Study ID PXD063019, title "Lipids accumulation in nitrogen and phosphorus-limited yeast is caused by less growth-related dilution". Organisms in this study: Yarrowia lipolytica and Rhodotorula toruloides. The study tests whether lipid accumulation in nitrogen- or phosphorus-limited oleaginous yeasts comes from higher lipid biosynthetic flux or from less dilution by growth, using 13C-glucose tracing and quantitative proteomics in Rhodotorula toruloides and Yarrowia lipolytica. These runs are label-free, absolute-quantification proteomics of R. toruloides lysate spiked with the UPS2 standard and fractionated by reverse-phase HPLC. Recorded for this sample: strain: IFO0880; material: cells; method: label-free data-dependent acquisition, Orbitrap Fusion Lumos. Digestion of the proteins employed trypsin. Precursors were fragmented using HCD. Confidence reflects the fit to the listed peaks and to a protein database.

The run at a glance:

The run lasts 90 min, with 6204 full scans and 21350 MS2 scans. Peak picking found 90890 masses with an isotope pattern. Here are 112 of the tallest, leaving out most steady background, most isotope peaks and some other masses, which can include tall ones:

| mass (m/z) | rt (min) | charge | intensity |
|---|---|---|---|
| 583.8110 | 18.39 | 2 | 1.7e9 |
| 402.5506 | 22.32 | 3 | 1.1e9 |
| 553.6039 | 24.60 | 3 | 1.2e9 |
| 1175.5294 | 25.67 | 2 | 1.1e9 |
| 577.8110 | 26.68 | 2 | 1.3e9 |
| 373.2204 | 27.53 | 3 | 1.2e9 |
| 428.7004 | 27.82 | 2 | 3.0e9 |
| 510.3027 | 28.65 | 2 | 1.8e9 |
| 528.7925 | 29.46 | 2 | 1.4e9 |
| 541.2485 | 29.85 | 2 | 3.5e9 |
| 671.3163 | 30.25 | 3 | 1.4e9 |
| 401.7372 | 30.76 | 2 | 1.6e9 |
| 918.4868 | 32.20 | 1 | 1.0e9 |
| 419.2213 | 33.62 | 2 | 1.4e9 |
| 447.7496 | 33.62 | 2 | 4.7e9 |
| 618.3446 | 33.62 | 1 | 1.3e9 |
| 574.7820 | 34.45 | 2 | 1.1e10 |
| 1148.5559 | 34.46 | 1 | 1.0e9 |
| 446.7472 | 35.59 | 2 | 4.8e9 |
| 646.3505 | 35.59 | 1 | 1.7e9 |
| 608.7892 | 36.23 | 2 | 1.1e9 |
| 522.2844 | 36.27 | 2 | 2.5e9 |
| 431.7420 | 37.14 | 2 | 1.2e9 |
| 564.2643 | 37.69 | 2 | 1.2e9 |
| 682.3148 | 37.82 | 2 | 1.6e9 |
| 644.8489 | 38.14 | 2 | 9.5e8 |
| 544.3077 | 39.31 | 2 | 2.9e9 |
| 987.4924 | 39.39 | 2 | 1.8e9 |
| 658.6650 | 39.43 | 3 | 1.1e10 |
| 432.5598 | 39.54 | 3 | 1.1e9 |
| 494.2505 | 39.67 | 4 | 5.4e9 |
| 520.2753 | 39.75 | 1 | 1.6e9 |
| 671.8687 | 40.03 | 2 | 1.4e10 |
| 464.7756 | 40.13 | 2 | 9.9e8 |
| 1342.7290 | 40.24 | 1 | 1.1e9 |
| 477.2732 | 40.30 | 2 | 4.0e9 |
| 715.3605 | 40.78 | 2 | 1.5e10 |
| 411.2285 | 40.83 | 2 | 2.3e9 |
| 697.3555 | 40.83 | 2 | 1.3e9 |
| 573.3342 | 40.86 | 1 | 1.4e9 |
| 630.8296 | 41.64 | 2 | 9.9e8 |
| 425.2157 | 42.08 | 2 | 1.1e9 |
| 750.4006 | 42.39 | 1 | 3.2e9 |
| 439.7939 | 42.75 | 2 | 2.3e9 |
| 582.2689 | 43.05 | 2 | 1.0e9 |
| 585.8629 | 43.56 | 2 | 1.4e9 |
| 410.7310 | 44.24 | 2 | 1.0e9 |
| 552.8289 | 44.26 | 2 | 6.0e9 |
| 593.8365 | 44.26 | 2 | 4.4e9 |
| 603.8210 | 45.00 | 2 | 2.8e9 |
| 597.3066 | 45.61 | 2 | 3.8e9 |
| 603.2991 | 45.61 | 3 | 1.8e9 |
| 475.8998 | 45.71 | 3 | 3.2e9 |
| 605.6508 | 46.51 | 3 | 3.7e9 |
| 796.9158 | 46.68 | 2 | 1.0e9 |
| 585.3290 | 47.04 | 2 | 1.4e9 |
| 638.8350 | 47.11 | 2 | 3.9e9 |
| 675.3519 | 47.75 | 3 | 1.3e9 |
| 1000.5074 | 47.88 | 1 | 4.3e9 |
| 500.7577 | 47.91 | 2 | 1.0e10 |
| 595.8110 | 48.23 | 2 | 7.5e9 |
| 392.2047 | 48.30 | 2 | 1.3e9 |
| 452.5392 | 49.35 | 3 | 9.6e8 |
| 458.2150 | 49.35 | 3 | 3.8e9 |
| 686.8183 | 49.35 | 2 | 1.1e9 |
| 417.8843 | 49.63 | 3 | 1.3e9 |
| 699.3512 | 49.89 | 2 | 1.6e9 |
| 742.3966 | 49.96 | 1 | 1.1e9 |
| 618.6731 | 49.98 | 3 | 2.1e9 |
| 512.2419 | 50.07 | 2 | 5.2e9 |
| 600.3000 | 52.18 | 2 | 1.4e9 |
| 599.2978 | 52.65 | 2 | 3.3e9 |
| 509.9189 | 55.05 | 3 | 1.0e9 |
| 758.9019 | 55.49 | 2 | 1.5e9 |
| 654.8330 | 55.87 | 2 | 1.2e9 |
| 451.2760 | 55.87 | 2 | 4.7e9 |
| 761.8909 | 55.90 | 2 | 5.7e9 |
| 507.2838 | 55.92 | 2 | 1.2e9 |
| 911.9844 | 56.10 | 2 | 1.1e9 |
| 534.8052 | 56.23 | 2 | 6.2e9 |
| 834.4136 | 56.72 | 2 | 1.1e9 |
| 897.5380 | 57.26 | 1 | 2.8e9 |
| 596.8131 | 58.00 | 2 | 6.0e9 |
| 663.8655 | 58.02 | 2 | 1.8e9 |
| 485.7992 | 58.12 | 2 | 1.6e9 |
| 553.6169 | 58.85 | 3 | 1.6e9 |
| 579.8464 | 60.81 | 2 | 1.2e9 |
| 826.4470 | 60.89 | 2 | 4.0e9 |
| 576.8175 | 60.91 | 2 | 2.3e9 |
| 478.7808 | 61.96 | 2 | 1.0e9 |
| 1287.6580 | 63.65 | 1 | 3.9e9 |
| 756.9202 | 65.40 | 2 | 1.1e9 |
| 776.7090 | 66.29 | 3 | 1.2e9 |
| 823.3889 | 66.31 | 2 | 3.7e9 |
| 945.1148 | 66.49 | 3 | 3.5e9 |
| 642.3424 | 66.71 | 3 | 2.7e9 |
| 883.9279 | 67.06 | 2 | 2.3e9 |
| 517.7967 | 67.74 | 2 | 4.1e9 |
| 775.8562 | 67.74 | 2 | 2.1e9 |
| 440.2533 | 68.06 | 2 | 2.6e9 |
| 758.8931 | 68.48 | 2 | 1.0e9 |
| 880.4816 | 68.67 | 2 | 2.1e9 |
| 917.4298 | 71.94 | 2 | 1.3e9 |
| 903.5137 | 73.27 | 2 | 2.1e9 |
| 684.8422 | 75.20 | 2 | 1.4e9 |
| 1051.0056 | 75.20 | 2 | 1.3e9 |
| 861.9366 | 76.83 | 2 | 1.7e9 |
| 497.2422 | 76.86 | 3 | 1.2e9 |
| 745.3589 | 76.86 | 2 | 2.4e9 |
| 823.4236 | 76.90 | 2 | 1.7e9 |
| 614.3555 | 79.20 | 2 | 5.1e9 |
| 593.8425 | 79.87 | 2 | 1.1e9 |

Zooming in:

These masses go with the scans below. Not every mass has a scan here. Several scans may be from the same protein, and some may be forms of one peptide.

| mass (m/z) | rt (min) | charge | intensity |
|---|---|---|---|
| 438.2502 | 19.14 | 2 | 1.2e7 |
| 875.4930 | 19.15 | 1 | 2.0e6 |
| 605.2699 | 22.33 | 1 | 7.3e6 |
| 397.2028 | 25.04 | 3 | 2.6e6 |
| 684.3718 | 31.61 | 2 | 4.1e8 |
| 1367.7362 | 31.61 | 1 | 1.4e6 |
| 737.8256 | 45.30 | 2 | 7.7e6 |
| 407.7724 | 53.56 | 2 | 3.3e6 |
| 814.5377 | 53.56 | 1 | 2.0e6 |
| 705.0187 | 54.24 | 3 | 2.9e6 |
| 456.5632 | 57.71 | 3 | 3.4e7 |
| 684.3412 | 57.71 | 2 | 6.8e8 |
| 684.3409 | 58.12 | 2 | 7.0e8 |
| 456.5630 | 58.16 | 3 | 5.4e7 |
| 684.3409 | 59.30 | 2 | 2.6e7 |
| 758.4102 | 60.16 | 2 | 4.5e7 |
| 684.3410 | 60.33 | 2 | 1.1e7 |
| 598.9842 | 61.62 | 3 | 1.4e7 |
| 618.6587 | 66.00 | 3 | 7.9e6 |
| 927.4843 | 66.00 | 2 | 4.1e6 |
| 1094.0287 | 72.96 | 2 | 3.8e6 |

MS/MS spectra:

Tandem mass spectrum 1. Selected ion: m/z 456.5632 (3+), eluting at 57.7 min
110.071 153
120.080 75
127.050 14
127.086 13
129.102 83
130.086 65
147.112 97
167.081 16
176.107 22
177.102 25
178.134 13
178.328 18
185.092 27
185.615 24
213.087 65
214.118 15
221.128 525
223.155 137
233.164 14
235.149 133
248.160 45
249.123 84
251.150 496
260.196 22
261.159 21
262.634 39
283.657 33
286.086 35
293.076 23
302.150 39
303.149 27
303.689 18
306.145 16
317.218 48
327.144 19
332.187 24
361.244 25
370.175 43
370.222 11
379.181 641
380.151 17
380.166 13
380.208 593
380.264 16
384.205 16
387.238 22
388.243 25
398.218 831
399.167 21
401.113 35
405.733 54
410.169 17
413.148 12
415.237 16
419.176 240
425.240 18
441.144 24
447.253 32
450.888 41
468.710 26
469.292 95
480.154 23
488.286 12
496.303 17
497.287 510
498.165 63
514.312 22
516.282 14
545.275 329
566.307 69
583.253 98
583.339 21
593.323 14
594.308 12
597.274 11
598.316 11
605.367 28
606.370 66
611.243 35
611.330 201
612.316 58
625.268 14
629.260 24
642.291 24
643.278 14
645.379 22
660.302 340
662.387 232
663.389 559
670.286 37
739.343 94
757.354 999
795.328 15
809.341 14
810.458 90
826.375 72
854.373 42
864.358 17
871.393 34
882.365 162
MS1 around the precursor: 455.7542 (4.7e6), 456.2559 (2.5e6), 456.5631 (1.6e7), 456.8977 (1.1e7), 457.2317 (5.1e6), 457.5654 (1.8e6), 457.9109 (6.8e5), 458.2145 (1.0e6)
Best candidate: HLFVNPDC(nem)GLK
Certainty: confident, 99%
Source protein: 5-methyltetrahydropteroyltriglutamate--homocysteine S-methyltransferase (AAT19DRAFT_9825, A0A2T0A131)
Marked peaks: 110.071 [imm H], 120.080 [imm F], 129.102 [y1-18], 130.086 [y1-17], 147.112 [y1], 185.092 [int PD-28], 213.087 [int PD], 214.118 [int VN], 223.155 [a2], 233.164 [int LF-28], 251.150 [b2], 260.196 [y2], 261.159 [int LF], 286.086 [int C(nem)G], 317.218 [y3], 370.175 [y6-18^2+], 370.222 [a3], 379.181 [y6^2+], 380.208 [b3-18], 398.218 [b3], 399.167 [int C(nem)GL], 401.113 [int DC(nem)G], 441.144 [int PDC(nem)], 450.888 [parent-17^3+], 469.292 [a4], 497.287 [b4], 498.165 [int PDC(nem)G], 545.275 [y4], 593.323 [b5-18], 594.308 [b5-17], 611.330 [b5], 642.291 [y5-18], 643.278 [y5-17], 660.302 [y5], 739.343 [y6-18], 757.354 [y6], 854.373 [y7-17], 871.393 [y7]

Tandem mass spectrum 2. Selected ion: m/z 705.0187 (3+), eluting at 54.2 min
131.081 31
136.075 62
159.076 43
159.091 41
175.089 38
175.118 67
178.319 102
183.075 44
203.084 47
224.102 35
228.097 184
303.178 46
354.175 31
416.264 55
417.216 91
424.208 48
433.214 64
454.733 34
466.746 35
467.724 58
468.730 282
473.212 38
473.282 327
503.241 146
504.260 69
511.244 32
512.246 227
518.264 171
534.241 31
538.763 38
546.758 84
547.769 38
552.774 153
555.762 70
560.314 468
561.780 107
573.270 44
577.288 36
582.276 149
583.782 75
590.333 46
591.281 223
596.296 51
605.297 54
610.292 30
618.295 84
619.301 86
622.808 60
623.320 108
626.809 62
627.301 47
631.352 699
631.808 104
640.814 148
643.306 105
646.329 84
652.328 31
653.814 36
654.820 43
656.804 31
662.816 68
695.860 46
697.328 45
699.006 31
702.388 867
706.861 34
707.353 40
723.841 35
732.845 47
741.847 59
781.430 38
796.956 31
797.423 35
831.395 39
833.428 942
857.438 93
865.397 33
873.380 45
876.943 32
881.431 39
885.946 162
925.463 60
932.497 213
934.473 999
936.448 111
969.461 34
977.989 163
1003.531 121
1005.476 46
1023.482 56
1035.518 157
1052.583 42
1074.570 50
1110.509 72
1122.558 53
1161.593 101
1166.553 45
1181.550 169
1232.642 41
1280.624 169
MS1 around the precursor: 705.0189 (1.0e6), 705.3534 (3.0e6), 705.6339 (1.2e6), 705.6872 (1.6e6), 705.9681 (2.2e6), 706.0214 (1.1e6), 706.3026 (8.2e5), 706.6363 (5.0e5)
Best candidate: ASSPGGTVSHASAAVMAASGLQR
Certainty: confident, 99%
Source protein: histidine kinase (FGENESH: predicted gene_7.419, A0A0K3CGS6)
Marked peaks: 131.081 [a2], 159.076 [b2], 175.089 [int MA-28], 175.118 [y1], 203.084 [int MA], 228.097 [b3-18], 303.178 [y2], 416.264 [y3], 417.216 [y8^2+], 466.746 [y9^2+], 467.724 [b11-18^2+], 473.282 [y4], 511.244 [b12-18^2+], 546.758 [b13-18^2+], 555.762 [b13^2+], 560.314 [y5], 582.276 [b14-18^2+], 591.281 [b14^2+], 623.320 [y20^3+], 631.352 [y6], 631.808 [b15-18^2+], 640.814 [b15^2+], 652.328 [y21^3+], 697.328 [b16-18^2+], 699.006 [parent-18^3+], 702.388 [y7], 732.845 [b17-18^2+], 741.847 [b17^2+], 833.428 [y8], 857.438 [y18^2+], 876.943 [y19-18^2+], 885.946 [y19^2+], 925.463 [y20-18^2+], 932.497 [y9], 934.473 [y20^2+], 977.989 [y21^2+], 1003.531 [y10], 1074.570 [y11], 1110.509 [b13], 1161.593 [y12], 1181.550 [b14], 1232.642 [y13], 1280.624 [b15]

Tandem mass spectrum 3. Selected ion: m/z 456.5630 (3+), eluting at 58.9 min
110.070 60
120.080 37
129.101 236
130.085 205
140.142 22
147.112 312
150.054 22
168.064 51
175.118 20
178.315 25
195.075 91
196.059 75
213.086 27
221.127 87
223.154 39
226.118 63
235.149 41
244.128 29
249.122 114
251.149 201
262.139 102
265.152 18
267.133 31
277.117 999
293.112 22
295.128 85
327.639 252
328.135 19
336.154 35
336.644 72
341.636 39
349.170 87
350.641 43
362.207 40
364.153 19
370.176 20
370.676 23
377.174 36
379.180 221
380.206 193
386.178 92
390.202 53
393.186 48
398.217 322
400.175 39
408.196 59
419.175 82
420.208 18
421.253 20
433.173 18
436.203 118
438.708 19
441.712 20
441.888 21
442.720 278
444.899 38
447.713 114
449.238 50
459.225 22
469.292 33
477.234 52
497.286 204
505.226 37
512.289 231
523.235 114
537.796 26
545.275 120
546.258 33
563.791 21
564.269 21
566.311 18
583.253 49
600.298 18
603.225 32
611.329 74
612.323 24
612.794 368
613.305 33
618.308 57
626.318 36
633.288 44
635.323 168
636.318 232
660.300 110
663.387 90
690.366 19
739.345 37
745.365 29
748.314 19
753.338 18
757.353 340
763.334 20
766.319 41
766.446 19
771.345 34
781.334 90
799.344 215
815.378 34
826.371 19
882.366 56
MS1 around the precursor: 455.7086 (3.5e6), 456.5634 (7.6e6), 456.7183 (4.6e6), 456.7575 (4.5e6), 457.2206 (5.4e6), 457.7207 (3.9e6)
Same precursor as scan 1. Recurring here: scan 1's b3, b4, b5, y1, y4, y5, y6 and y6^2+.
Best candidate: HLFVNPDC(nem)GLK
Certainty: confident, 99%
Source protein: 5-methyltetrahydropteroyltriglutamate--homocysteine S-methyltransferase (AAT19DRAFT_9825, A0A2T0A131)
Marked peaks: 110.070 [imm H], 120.080 [imm F], 129.101 [y1-18], 130.085 [y1-17], 147.112 [y1], 223.154 [a2], 251.149 [b2], 370.176 [y6-18^2+], 379.180 [y6^2+], 380.206 [b3-18], 398.217 [b3], 436.203 [y7^2+], 469.292 [a4], 497.286 [b4], 545.275 [y4], 611.329 [b5], 660.300 [y5], 690.366 [b6-18], 739.345 [y6-18], 757.353 [y6]

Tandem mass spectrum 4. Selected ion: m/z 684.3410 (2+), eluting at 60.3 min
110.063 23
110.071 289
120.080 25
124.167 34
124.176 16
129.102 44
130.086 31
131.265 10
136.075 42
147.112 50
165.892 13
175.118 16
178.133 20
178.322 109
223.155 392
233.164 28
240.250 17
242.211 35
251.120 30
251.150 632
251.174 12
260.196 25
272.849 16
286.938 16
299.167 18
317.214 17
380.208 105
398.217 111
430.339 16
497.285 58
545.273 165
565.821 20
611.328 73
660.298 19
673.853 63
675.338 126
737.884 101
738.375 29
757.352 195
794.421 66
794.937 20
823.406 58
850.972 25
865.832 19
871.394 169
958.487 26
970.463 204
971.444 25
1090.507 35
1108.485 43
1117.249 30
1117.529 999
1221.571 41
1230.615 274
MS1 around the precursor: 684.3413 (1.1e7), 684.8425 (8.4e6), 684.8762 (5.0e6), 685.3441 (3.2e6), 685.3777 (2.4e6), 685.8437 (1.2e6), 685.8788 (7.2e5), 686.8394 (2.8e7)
The same neutral mass as scan 3, in a different charge state. Recurring here: that scan's b2, b3, b4, b5, y1, y4, y5 and y6.
Best candidate: HLFVNPDC(nem)GLK
Certainty: confident, 99%
Source protein: 5-methyltetrahydropteroyltriglutamate--homocysteine S-methyltransferase (AAT19DRAFT_9825, A0A2T0A131)
Marked peaks: 110.071 [imm H], 120.080 [imm F], 129.102 [y1-18], 130.086 [y1-17], 147.112 [y1], 223.155 [a2], 251.150 [b2], 260.196 [y2], 317.214 [y3], 380.208 [b3-18], 398.217 [b3], 497.285 [b4], 545.273 [y4], 611.328 [b5], 660.298 [y5], 675.338 [parent-18^2+], 757.352 [y6], 823.406 [b7], 871.394 [y7], 970.463 [y8], 1108.485 [b9], 1117.529 [y9], 1221.571 [b10], 1230.615 [y10]

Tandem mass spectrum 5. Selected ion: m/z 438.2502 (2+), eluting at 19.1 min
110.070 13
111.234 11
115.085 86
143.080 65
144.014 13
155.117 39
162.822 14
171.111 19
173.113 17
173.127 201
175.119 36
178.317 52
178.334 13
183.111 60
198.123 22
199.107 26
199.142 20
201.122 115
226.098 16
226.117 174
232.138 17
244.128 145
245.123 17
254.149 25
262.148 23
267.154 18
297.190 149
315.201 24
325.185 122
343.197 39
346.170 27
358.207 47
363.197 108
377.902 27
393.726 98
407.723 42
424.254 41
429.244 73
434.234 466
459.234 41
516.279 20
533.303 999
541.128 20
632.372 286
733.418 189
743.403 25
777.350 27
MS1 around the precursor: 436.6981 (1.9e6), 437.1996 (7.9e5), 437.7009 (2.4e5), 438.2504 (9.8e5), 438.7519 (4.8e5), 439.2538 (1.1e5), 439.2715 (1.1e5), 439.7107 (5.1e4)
Best candidate: AATVVATSR
Certainty: confident, 99%
Source protein: cAMP-dependent protein kinase regulatory subunit (RHTO0S_05e01640g, A0A061AY57)
Marked peaks: 115.085 [a2], 143.080 [b2], 171.111 [int VA], 173.127 [int TV-28], 175.119 [y1], 183.111 [int TV-18], 199.142 [int VV], 201.122 [int TV], 226.117 [b3-18], 244.128 [b3], 245.123 [y2-17], 262.148 [y2], 267.154 [y5^2+], 315.201 [a4], 325.185 [b4-18], 343.197 [b4], 346.170 [y3-17], 358.207 [y7-18^2+], 363.197 [y3], 393.726 [y8-18^2+], 424.254 [b5-18], 429.244 [parent-18^2+], 434.234 [y4], 516.279 [y5-17], 533.303 [y5], 632.372 [y6], 733.418 [y7]

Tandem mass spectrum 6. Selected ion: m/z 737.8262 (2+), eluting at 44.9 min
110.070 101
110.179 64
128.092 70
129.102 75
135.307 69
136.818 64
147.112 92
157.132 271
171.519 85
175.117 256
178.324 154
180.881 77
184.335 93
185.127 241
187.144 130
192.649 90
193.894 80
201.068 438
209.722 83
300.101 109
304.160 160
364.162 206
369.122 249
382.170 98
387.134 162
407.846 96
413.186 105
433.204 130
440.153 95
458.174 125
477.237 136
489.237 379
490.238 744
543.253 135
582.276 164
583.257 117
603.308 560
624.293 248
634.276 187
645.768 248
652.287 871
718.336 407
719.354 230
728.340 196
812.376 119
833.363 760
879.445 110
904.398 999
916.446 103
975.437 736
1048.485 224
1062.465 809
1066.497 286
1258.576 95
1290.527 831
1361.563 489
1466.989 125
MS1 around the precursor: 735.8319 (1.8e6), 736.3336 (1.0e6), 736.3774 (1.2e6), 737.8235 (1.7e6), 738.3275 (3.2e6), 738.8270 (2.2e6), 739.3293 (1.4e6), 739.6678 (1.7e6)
Best candidate: IAC(nem)SAADDGLEER
Certainty: confident, 99%
Source protein: Uridine kinase (FGENESH: predicted gene_1.234, A0A0K3C6A2)
Marked peaks: 157.132 [a2], 175.117 [y1], 185.127 [b2], 300.101 [int AC(nem)], 304.160 [y2], 369.122 [int AC(nem)S-18], 387.134 [int AC(nem)S], 413.186 [b3], 433.204 [y3], 603.308 [y5], 645.768 [y11^2+], 718.336 [y6], 833.363 [y7], 904.398 [y8], 975.437 [y9], 1062.465 [y10], 1290.527 [y11], 1361.563 [y12]

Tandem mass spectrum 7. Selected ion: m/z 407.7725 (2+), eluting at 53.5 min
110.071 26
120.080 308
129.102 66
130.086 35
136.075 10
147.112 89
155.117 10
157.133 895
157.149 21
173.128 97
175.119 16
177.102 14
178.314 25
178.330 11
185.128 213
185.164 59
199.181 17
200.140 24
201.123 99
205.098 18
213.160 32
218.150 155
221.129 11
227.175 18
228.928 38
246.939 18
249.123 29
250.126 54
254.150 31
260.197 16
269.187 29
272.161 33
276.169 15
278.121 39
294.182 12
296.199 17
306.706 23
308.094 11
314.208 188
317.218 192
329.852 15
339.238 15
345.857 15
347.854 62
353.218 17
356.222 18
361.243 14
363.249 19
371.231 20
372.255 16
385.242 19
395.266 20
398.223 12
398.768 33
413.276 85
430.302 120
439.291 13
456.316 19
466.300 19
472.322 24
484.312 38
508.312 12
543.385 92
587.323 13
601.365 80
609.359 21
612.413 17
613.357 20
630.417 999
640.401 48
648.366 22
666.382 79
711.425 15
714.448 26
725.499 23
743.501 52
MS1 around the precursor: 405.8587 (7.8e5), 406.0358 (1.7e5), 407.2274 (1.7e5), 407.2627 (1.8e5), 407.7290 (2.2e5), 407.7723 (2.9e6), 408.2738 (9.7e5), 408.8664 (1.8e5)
Best candidate: ALSLIVAK
Certainty: confident, 99%
Source protein: histidine kinase (FGENESH: predicted gene_7.419, A0A0K3CGS6)
Marked peaks: 129.102 [y1-18], 130.086 [y1-17], 147.112 [y1], 157.133 [a2], 185.128 [b2], 185.164 [int IV-28], 199.181 [int LI-28], 200.140 [y2-18], 201.123 [y2-17], 213.160 [int IV], 218.150 [y2], 227.175 [int LI], 254.150 [b3-18], 272.161 [b3], 296.199 [int LSL-18], 306.706 [y6-18^2+], 314.208 [int LSL], 317.218 [y3], 363.249 [y7-18^2+], 372.255 [y7^2+], 385.242 [b4], 398.768 [parent-18^2+], 413.276 [y4-17], 430.302 [y4], 543.385 [y5], 612.413 [y6-18], 630.417 [y6], 743.501 [y7]

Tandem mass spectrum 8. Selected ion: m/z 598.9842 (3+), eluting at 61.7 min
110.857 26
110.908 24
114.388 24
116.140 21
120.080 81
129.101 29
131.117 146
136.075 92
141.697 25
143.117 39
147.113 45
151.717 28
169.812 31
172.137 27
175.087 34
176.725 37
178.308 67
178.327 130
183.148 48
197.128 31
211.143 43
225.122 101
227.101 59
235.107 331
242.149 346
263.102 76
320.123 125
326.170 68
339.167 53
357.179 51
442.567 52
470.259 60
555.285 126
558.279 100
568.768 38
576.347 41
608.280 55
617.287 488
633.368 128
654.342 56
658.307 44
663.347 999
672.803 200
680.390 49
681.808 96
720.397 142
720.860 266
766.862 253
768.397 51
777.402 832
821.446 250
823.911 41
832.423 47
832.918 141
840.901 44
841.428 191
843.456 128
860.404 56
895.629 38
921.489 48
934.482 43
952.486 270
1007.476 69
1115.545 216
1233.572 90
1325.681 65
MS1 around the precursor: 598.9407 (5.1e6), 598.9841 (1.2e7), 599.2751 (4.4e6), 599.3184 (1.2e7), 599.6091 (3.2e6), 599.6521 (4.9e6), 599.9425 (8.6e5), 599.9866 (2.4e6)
Best candidate: IQLDPLYMTSGTATRK
Certainty: confident, 99%
Source protein: Serine/threonine-protein kinase RIO1 (FGENESH: predicted gene_11.179, A0A0K3CM95)
Marked peaks: 129.101 [y1-18], 136.075 [imm Y], 147.113 [y1], 183.148 [int PL-28], 211.143 [int PL], 225.122 [b2-17], 242.149 [b2], 326.170 [int LDP], 470.259 [b4], 558.279 [y10^2+], 576.347 [y5], 633.368 [y6], 654.342 [y12-18^2+], 663.347 [y12^2+], 680.390 [b6], 720.397 [y7], 720.860 [y13^2+], 768.397 [y14-18^2+], 777.402 [y14^2+], 821.446 [y8], 832.423 [y15-18^2+], 832.918 [y15-17^2+], 841.428 [y15^2+], 843.456 [b7], 934.482 [y9-18], 952.486 [y9], 1115.545 [y10], 1325.681 [y12]

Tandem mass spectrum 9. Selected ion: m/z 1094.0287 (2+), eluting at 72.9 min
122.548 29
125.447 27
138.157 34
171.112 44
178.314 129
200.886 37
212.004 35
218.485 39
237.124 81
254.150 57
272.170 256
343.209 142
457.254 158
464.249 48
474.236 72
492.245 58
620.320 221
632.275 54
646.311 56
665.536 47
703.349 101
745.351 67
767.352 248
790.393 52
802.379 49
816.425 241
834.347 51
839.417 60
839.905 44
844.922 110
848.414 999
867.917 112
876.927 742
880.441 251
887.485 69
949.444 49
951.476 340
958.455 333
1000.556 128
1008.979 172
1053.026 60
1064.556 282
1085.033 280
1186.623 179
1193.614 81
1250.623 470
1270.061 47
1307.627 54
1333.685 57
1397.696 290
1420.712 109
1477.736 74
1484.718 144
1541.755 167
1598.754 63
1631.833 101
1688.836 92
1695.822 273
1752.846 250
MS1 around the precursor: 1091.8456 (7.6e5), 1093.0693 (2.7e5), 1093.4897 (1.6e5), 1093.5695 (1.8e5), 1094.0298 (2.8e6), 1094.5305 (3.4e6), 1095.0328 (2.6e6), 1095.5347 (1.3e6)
Best candidate: VATYGPGGSFGELALM(ox)YNAPR
Certainty: confident, 99%
Source protein: cAMP-dependent protein kinase regulatory subunit (RHTO0S_05e01640g, A0A061AY57)
Marked peaks: 171.112 [b2], 254.150 [b3-18], 272.170 [y2], 343.209 [y3], 457.254 [y4], 464.249 [a5], 474.236 [b5-18], 492.245 [b5], 620.320 [y5], 646.311 [b7], 703.349 [b8], 767.352 [y6], 839.417 [y16-18^2+], 839.905 [y16-17^2+], 844.922 [y17-64^2+], 848.414 [y16^2+], 867.917 [y17-18^2+], 876.927 [y17^2+], 880.441 [y7], 949.444 [y18-18^2+], 951.476 [y8], 958.455 [y18^2+], 1000.556 [y9-64], 1008.979 [y19^2+], 1064.556 [y9], 1085.033 [parent-18^2+], 1186.623 [y11-64], 1193.614 [y10], 1250.623 [y11], 1307.627 [b14], 1333.685 [y12-64], 1397.696 [y12], 1420.712 [b15], 1484.718 [y13], 1541.755 [y14], 1598.754 [y15], 1688.836 [y17-64], 1695.822 [y16], 1752.846 [y17]

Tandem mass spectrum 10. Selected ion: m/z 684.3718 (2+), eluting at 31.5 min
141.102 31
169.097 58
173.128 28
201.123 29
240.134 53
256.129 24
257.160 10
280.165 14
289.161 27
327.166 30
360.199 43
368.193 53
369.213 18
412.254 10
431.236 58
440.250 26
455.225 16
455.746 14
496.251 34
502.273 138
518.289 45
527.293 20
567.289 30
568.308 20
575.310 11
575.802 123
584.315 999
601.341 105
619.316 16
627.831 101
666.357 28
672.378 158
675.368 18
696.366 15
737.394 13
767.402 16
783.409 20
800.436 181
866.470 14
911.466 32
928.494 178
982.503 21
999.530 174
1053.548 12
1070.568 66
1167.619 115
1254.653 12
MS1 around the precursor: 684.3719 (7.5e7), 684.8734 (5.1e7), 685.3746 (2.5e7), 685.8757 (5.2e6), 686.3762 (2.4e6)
Best candidate: ISPAAQQAVAAARN
Certainty: confident, 99%
Source protein: 40S ribosomal protein S26 (FGENESH: predicted gene_6.258, A0A0K3CG32)
Marked peaks: 141.102 [int PA-28], 169.097 [int PA], 173.128 [a2], 201.123 [b2], 240.134 [int PAA], 256.129 [int SPA], 280.165 [b3-18], 289.161 [y2], 327.166 [int SPAA], 360.199 [y3], 368.193 [int PAAQ], 369.213 [b4], 412.254 [a5], 431.236 [y4], 440.250 [b5], 496.251 [int PAAQQ], 502.273 [y5], 567.289 [int PAAQQA], 568.308 [b6], 575.802 [y12-17^2+], 584.315 [y12^2+], 601.341 [y6], 619.316 [y13-17^2+], 627.831 [y13^2+], 672.378 [y7], 675.368 [parent-18^2+], 696.366 [b7], 767.402 [b8], 783.409 [y8-17], 800.436 [y8], 866.470 [b9], 911.466 [y9-17], 928.494 [y9], 982.503 [y10-17], 999.530 [y10], 1053.548 [y11-17], 1070.568 [y11], 1167.619 [y12], 1254.653 [y13]

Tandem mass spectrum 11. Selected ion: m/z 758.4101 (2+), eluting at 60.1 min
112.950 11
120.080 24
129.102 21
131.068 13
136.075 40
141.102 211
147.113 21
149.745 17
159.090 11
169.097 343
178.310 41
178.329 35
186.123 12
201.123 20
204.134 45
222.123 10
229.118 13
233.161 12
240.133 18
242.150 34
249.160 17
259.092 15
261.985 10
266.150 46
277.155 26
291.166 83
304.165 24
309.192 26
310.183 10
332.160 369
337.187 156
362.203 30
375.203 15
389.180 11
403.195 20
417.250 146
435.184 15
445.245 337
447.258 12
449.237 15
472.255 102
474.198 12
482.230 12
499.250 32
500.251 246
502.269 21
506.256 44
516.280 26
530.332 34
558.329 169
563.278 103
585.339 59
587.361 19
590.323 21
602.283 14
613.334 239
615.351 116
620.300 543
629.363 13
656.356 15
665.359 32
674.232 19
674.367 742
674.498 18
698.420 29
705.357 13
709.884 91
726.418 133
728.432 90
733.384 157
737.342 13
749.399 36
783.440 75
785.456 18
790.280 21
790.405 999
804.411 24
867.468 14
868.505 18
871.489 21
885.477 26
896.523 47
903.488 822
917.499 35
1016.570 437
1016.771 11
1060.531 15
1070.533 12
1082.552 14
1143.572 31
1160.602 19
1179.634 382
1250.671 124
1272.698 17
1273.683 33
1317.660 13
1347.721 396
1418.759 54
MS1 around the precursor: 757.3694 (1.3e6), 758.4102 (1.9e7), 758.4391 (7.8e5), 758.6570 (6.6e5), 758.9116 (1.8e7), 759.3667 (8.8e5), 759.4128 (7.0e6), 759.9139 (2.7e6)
Best candidate: PAPAYIIGIGGGSASGK
Certainty: confident, 99%
Source protein: Uridine kinase (FGENESH: predicted gene_1.234, A0A0K3C6A2)
Marked peaks: 129.102 [y1-18], 136.075 [imm Y], 141.102 [a2], 147.113 [y1], 169.097 [b2], 186.123 [y2-18], 204.134 [y2], 240.133 [int APA], 249.160 [int YI-28], 266.150 [b3], 277.155 [int YI], 291.166 [y3], 309.192 [a4], 332.160 [int PAY], 337.187 [b4], 362.203 [y4], 403.195 [int APAY], 445.245 [int PAYI], 447.258 [int YIIG], 449.237 [y5], 472.255 [a5], 500.251 [b5], 506.256 [y6], 558.329 [int PAYII], 563.278 [y7], 585.339 [a6], 590.323 [y13^2+], 602.283 [y8-18], 613.334 [b6], 615.351 [int PAYIIG], 620.300 [y8], 665.359 [y15-18^2+], 674.367 [y15^2+], 698.420 [a7], 709.884 [y16^2+], 726.418 [b7], 733.384 [y9], 749.399 [parent-18^2+], 783.440 [b8], 790.405 [y10], 885.477 [y11-18], 896.523 [b9], 903.488 [y11], 1016.570 [y12], 1179.634 [y13], 1250.671 [y14], 1347.721 [y15], 1418.759 [y16]

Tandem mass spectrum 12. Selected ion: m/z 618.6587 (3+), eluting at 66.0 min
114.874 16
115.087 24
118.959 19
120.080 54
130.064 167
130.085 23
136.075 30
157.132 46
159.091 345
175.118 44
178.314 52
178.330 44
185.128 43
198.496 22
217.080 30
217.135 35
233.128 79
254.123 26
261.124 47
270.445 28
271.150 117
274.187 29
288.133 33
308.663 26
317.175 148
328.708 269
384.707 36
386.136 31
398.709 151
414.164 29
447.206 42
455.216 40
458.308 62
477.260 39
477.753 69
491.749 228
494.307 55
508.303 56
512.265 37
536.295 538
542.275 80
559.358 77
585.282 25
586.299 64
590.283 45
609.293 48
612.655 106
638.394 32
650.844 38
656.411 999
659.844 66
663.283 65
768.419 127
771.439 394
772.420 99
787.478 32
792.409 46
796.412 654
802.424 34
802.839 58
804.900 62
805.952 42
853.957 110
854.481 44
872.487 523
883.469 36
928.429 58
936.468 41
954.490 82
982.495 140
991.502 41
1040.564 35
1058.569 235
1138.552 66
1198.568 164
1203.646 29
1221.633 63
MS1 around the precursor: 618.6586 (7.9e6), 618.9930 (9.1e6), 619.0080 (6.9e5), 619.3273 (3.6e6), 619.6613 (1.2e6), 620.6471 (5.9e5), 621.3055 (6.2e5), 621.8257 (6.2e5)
Best candidate: NRPPAPYWTDPTALVR
Certainty: confident, 99%
Source protein: histidine kinase (FGENESH: predicted gene_7.419, A0A0K3CGS6)
Marked peaks: 136.075 [imm Y], 157.132 [int AL-28], 159.091 [imm W], 175.118 [y1], 185.128 [int AL], 233.128 [b4^2+], 254.123 [b2-17], 261.124 [int PY], 271.150 [b2], 274.187 [y2], 288.133 [int WT], 308.663 [b6-17^2+], 317.175 [b6^2+], 328.708 [y6^2+], 398.709 [b7^2+], 447.206 [int PYW], 458.308 [y4], 491.749 [b8^2+], 508.303 [a5], 536.295 [b5], 542.275 [b9^2+], 559.358 [y5], 612.655 [parent-18^3+], 638.394 [y6-18], 650.844 [y11-18^2+], 656.411 [y6], 659.844 [y11^2+], 663.283 [int PYWTD], 768.419 [a7], 771.439 [y7], 792.409 [y14^2+], 796.412 [b7], 854.481 [y8-18], 872.487 [y8], 954.490 [a8], 982.495 [b8], 1040.564 [y9-18], 1058.569 [y9], 1198.568 [b10], 1221.633 [y10]

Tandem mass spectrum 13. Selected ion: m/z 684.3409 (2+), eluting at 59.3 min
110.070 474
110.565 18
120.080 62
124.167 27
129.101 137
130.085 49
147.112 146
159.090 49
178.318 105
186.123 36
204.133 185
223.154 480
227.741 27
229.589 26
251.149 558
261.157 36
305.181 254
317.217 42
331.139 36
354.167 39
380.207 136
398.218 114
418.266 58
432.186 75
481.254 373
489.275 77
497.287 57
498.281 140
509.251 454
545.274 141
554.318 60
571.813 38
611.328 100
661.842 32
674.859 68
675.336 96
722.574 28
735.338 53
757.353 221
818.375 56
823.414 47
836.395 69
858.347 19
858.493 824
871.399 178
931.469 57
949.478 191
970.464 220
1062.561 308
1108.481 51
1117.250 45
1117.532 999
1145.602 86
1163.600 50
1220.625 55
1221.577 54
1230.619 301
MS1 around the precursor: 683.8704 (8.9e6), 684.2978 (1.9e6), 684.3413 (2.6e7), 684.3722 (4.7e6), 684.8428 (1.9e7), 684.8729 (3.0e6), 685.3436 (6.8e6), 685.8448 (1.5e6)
The same neutral mass as scan 3, at another charge and at about the same time. The peaks in common include that scan's b2, b3, b4, b5, y1, y4 and y6.
Best candidate: HLFVNPDC(nem)GLK
Certainty: confident, 99%
Source protein: 5-methyltetrahydropteroyltriglutamate--homocysteine S-methyltransferase (AAT19DRAFT_9825, A0A2T0A131)
Marked peaks: 110.070 [imm H], 120.080 [imm F], 129.101 [y1-18], 130.085 [y1-17], 147.112 [y1], 223.154 [a2], 251.149 [b2], 261.157 [int LF], 317.217 [y3], 380.207 [b3-18], 398.218 [b3], 497.287 [b4], 545.274 [y4], 611.328 [b5], 675.336 [parent-18^2+], 757.353 [y6], 823.414 [b7], 871.399 [y7], 970.464 [y8], 1108.481 [b9], 1117.532 [y9], 1221.577 [b10], 1230.619 [y10]

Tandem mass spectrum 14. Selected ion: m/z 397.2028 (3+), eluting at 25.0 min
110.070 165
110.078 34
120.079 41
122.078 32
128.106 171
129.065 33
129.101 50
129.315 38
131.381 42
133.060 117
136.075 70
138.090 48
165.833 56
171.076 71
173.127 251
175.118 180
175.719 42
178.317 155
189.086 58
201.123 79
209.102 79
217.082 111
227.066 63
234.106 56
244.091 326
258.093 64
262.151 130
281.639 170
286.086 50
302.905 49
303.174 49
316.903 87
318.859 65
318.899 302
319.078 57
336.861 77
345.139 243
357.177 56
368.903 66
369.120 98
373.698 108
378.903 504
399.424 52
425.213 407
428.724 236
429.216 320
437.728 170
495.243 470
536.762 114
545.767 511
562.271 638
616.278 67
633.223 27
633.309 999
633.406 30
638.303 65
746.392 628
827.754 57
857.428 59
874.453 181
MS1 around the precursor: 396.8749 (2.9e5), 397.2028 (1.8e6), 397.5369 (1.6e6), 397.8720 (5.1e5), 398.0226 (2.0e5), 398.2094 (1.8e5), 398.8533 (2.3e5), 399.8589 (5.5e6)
Best candidate: VTDQLAHYSR
Certainty: confident, 99%
Source protein: Serine/threonine-protein kinase RIO1 (FGENESH: predicted gene_11.179, A0A0K3CM95)
Marked peaks: 110.070 [imm H], 136.075 [imm Y], 173.127 [a2], 175.118 [y1], 189.086 [int TD-28], 201.123 [b2], 209.102 [int AH], 217.082 [int TD], 244.091 [int DQ], 262.151 [y2], 281.639 [y4^2+], 345.139 [int TDQ], 357.177 [int DQL], 373.698 [y6^2+], 425.213 [y3], 428.724 [y7-18^2+], 429.216 [y7-17^2+], 437.728 [y7^2+], 495.243 [y8^2+], 536.762 [y9-18^2+], 545.767 [y9^2+], 562.271 [y4], 616.278 [y5-17], 633.309 [y5], 746.392 [y6], 857.428 [y7-17], 874.453 [y7]

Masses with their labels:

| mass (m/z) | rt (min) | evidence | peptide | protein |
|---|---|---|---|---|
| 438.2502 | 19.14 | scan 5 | AATVVATSR | cAMP-dependent protein kinase regulatory subunit (A0A061AY57) |
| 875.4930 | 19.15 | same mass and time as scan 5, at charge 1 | AATVVATSR | cAMP-dependent protein kinase regulatory subunit (A0A061AY57) |
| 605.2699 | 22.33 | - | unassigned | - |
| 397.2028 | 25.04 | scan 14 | VTDQLAHYSR | Serine/threonine-protein kinase RIO1 (A0A0K3CM95) |
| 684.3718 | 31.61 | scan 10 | ISPAAQQAVAAARN | 40S ribosomal protein S26 (A0A0K3CG32) |
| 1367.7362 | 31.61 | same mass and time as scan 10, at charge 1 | ISPAAQQAVAAARN | 40S ribosomal protein S26 (A0A0K3CG32) |
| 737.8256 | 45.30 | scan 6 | IAC(nem)SAADDGLEER | Uridine kinase (A0A0K3C6A2) |
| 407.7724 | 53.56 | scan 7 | ALSLIVAK | histidine kinase (A0A0K3CGS6) |
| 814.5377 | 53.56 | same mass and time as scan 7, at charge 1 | ALSLIVAK | histidine kinase (A0A0K3CGS6) |
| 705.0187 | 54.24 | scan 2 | ASSPGGTVSHASAAVMAASGLQR | histidine kinase (A0A0K3CGS6) |
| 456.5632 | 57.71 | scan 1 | HLFVNPDC(nem)GLK | 5-methyltetrahydropteroyltriglutamate--homocysteine S-methyltransferase (A0A2T0A131) |
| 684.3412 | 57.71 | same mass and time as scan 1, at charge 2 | HLFVNPDC(nem)GLK | 5-methyltetrahydropteroyltriglutamate--homocysteine S-methyltransferase (A0A2T0A131) |
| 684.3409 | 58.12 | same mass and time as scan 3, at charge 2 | HLFVNPDC(nem)GLK | 5-methyltetrahydropteroyltriglutamate--homocysteine S-methyltransferase (A0A2T0A131) |
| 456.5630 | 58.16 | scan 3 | HLFVNPDC(nem)GLK | 5-methyltetrahydropteroyltriglutamate--homocysteine S-methyltransferase (A0A2T0A131) |
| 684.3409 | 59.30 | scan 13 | HLFVNPDC(nem)GLK | 5-methyltetrahydropteroyltriglutamate--homocysteine S-methyltransferase (A0A2T0A131) |
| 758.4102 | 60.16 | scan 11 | PAPAYIIGIGGGSASGK | Uridine kinase (A0A0K3C6A2) |
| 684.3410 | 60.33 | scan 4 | HLFVNPDC(nem)GLK | 5-methyltetrahydropteroyltriglutamate--homocysteine S-methyltransferase (A0A2T0A131) |
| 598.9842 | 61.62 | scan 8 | IQLDPLYMTSGTATRK | Serine/threonine-protein kinase RIO1 (A0A0K3CM95) |
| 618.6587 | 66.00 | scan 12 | NRPPAPYWTDPTALVR | histidine kinase (A0A0K3CGS6) |
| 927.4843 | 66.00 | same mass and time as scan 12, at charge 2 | NRPPAPYWTDPTALVR | histidine kinase (A0A0K3CGS6) |
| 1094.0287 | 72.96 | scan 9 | VATYGPGGSFGELALM(ox)YNAPR | cAMP-dependent protein kinase regulatory subunit (A0A061AY57) |

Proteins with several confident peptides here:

- Scans 2, 7 and 12: 3 peptides of histidine kinase (FGENESH: predicted gene_7.419, A0A0K3CGS6). These scans cover residues 312-327, 469-476 and 2583-2605 of its 2650 residues.
- Scans 5 and 9: 2 peptides of cAMP-dependent protein kinase regulatory subunit (RHTO0S_05e01640g, A0A061AY57). These scans cover residues 385-414 of its 614 residues.
- Scans 6 and 11: 2 peptides of Uridine kinase (FGENESH: predicted gene_1.234, A0A0K3C6A2). These scans cover residues 55-71 and 505-517 of its 551 residues.
- Scans 8 and 14: 2 peptides of Serine/threonine-protein kinase RIO1 (FGENESH: predicted gene_11.179, A0A0K3CM95). These scans cover residues 316-325 and 330-345 of its 787 residues.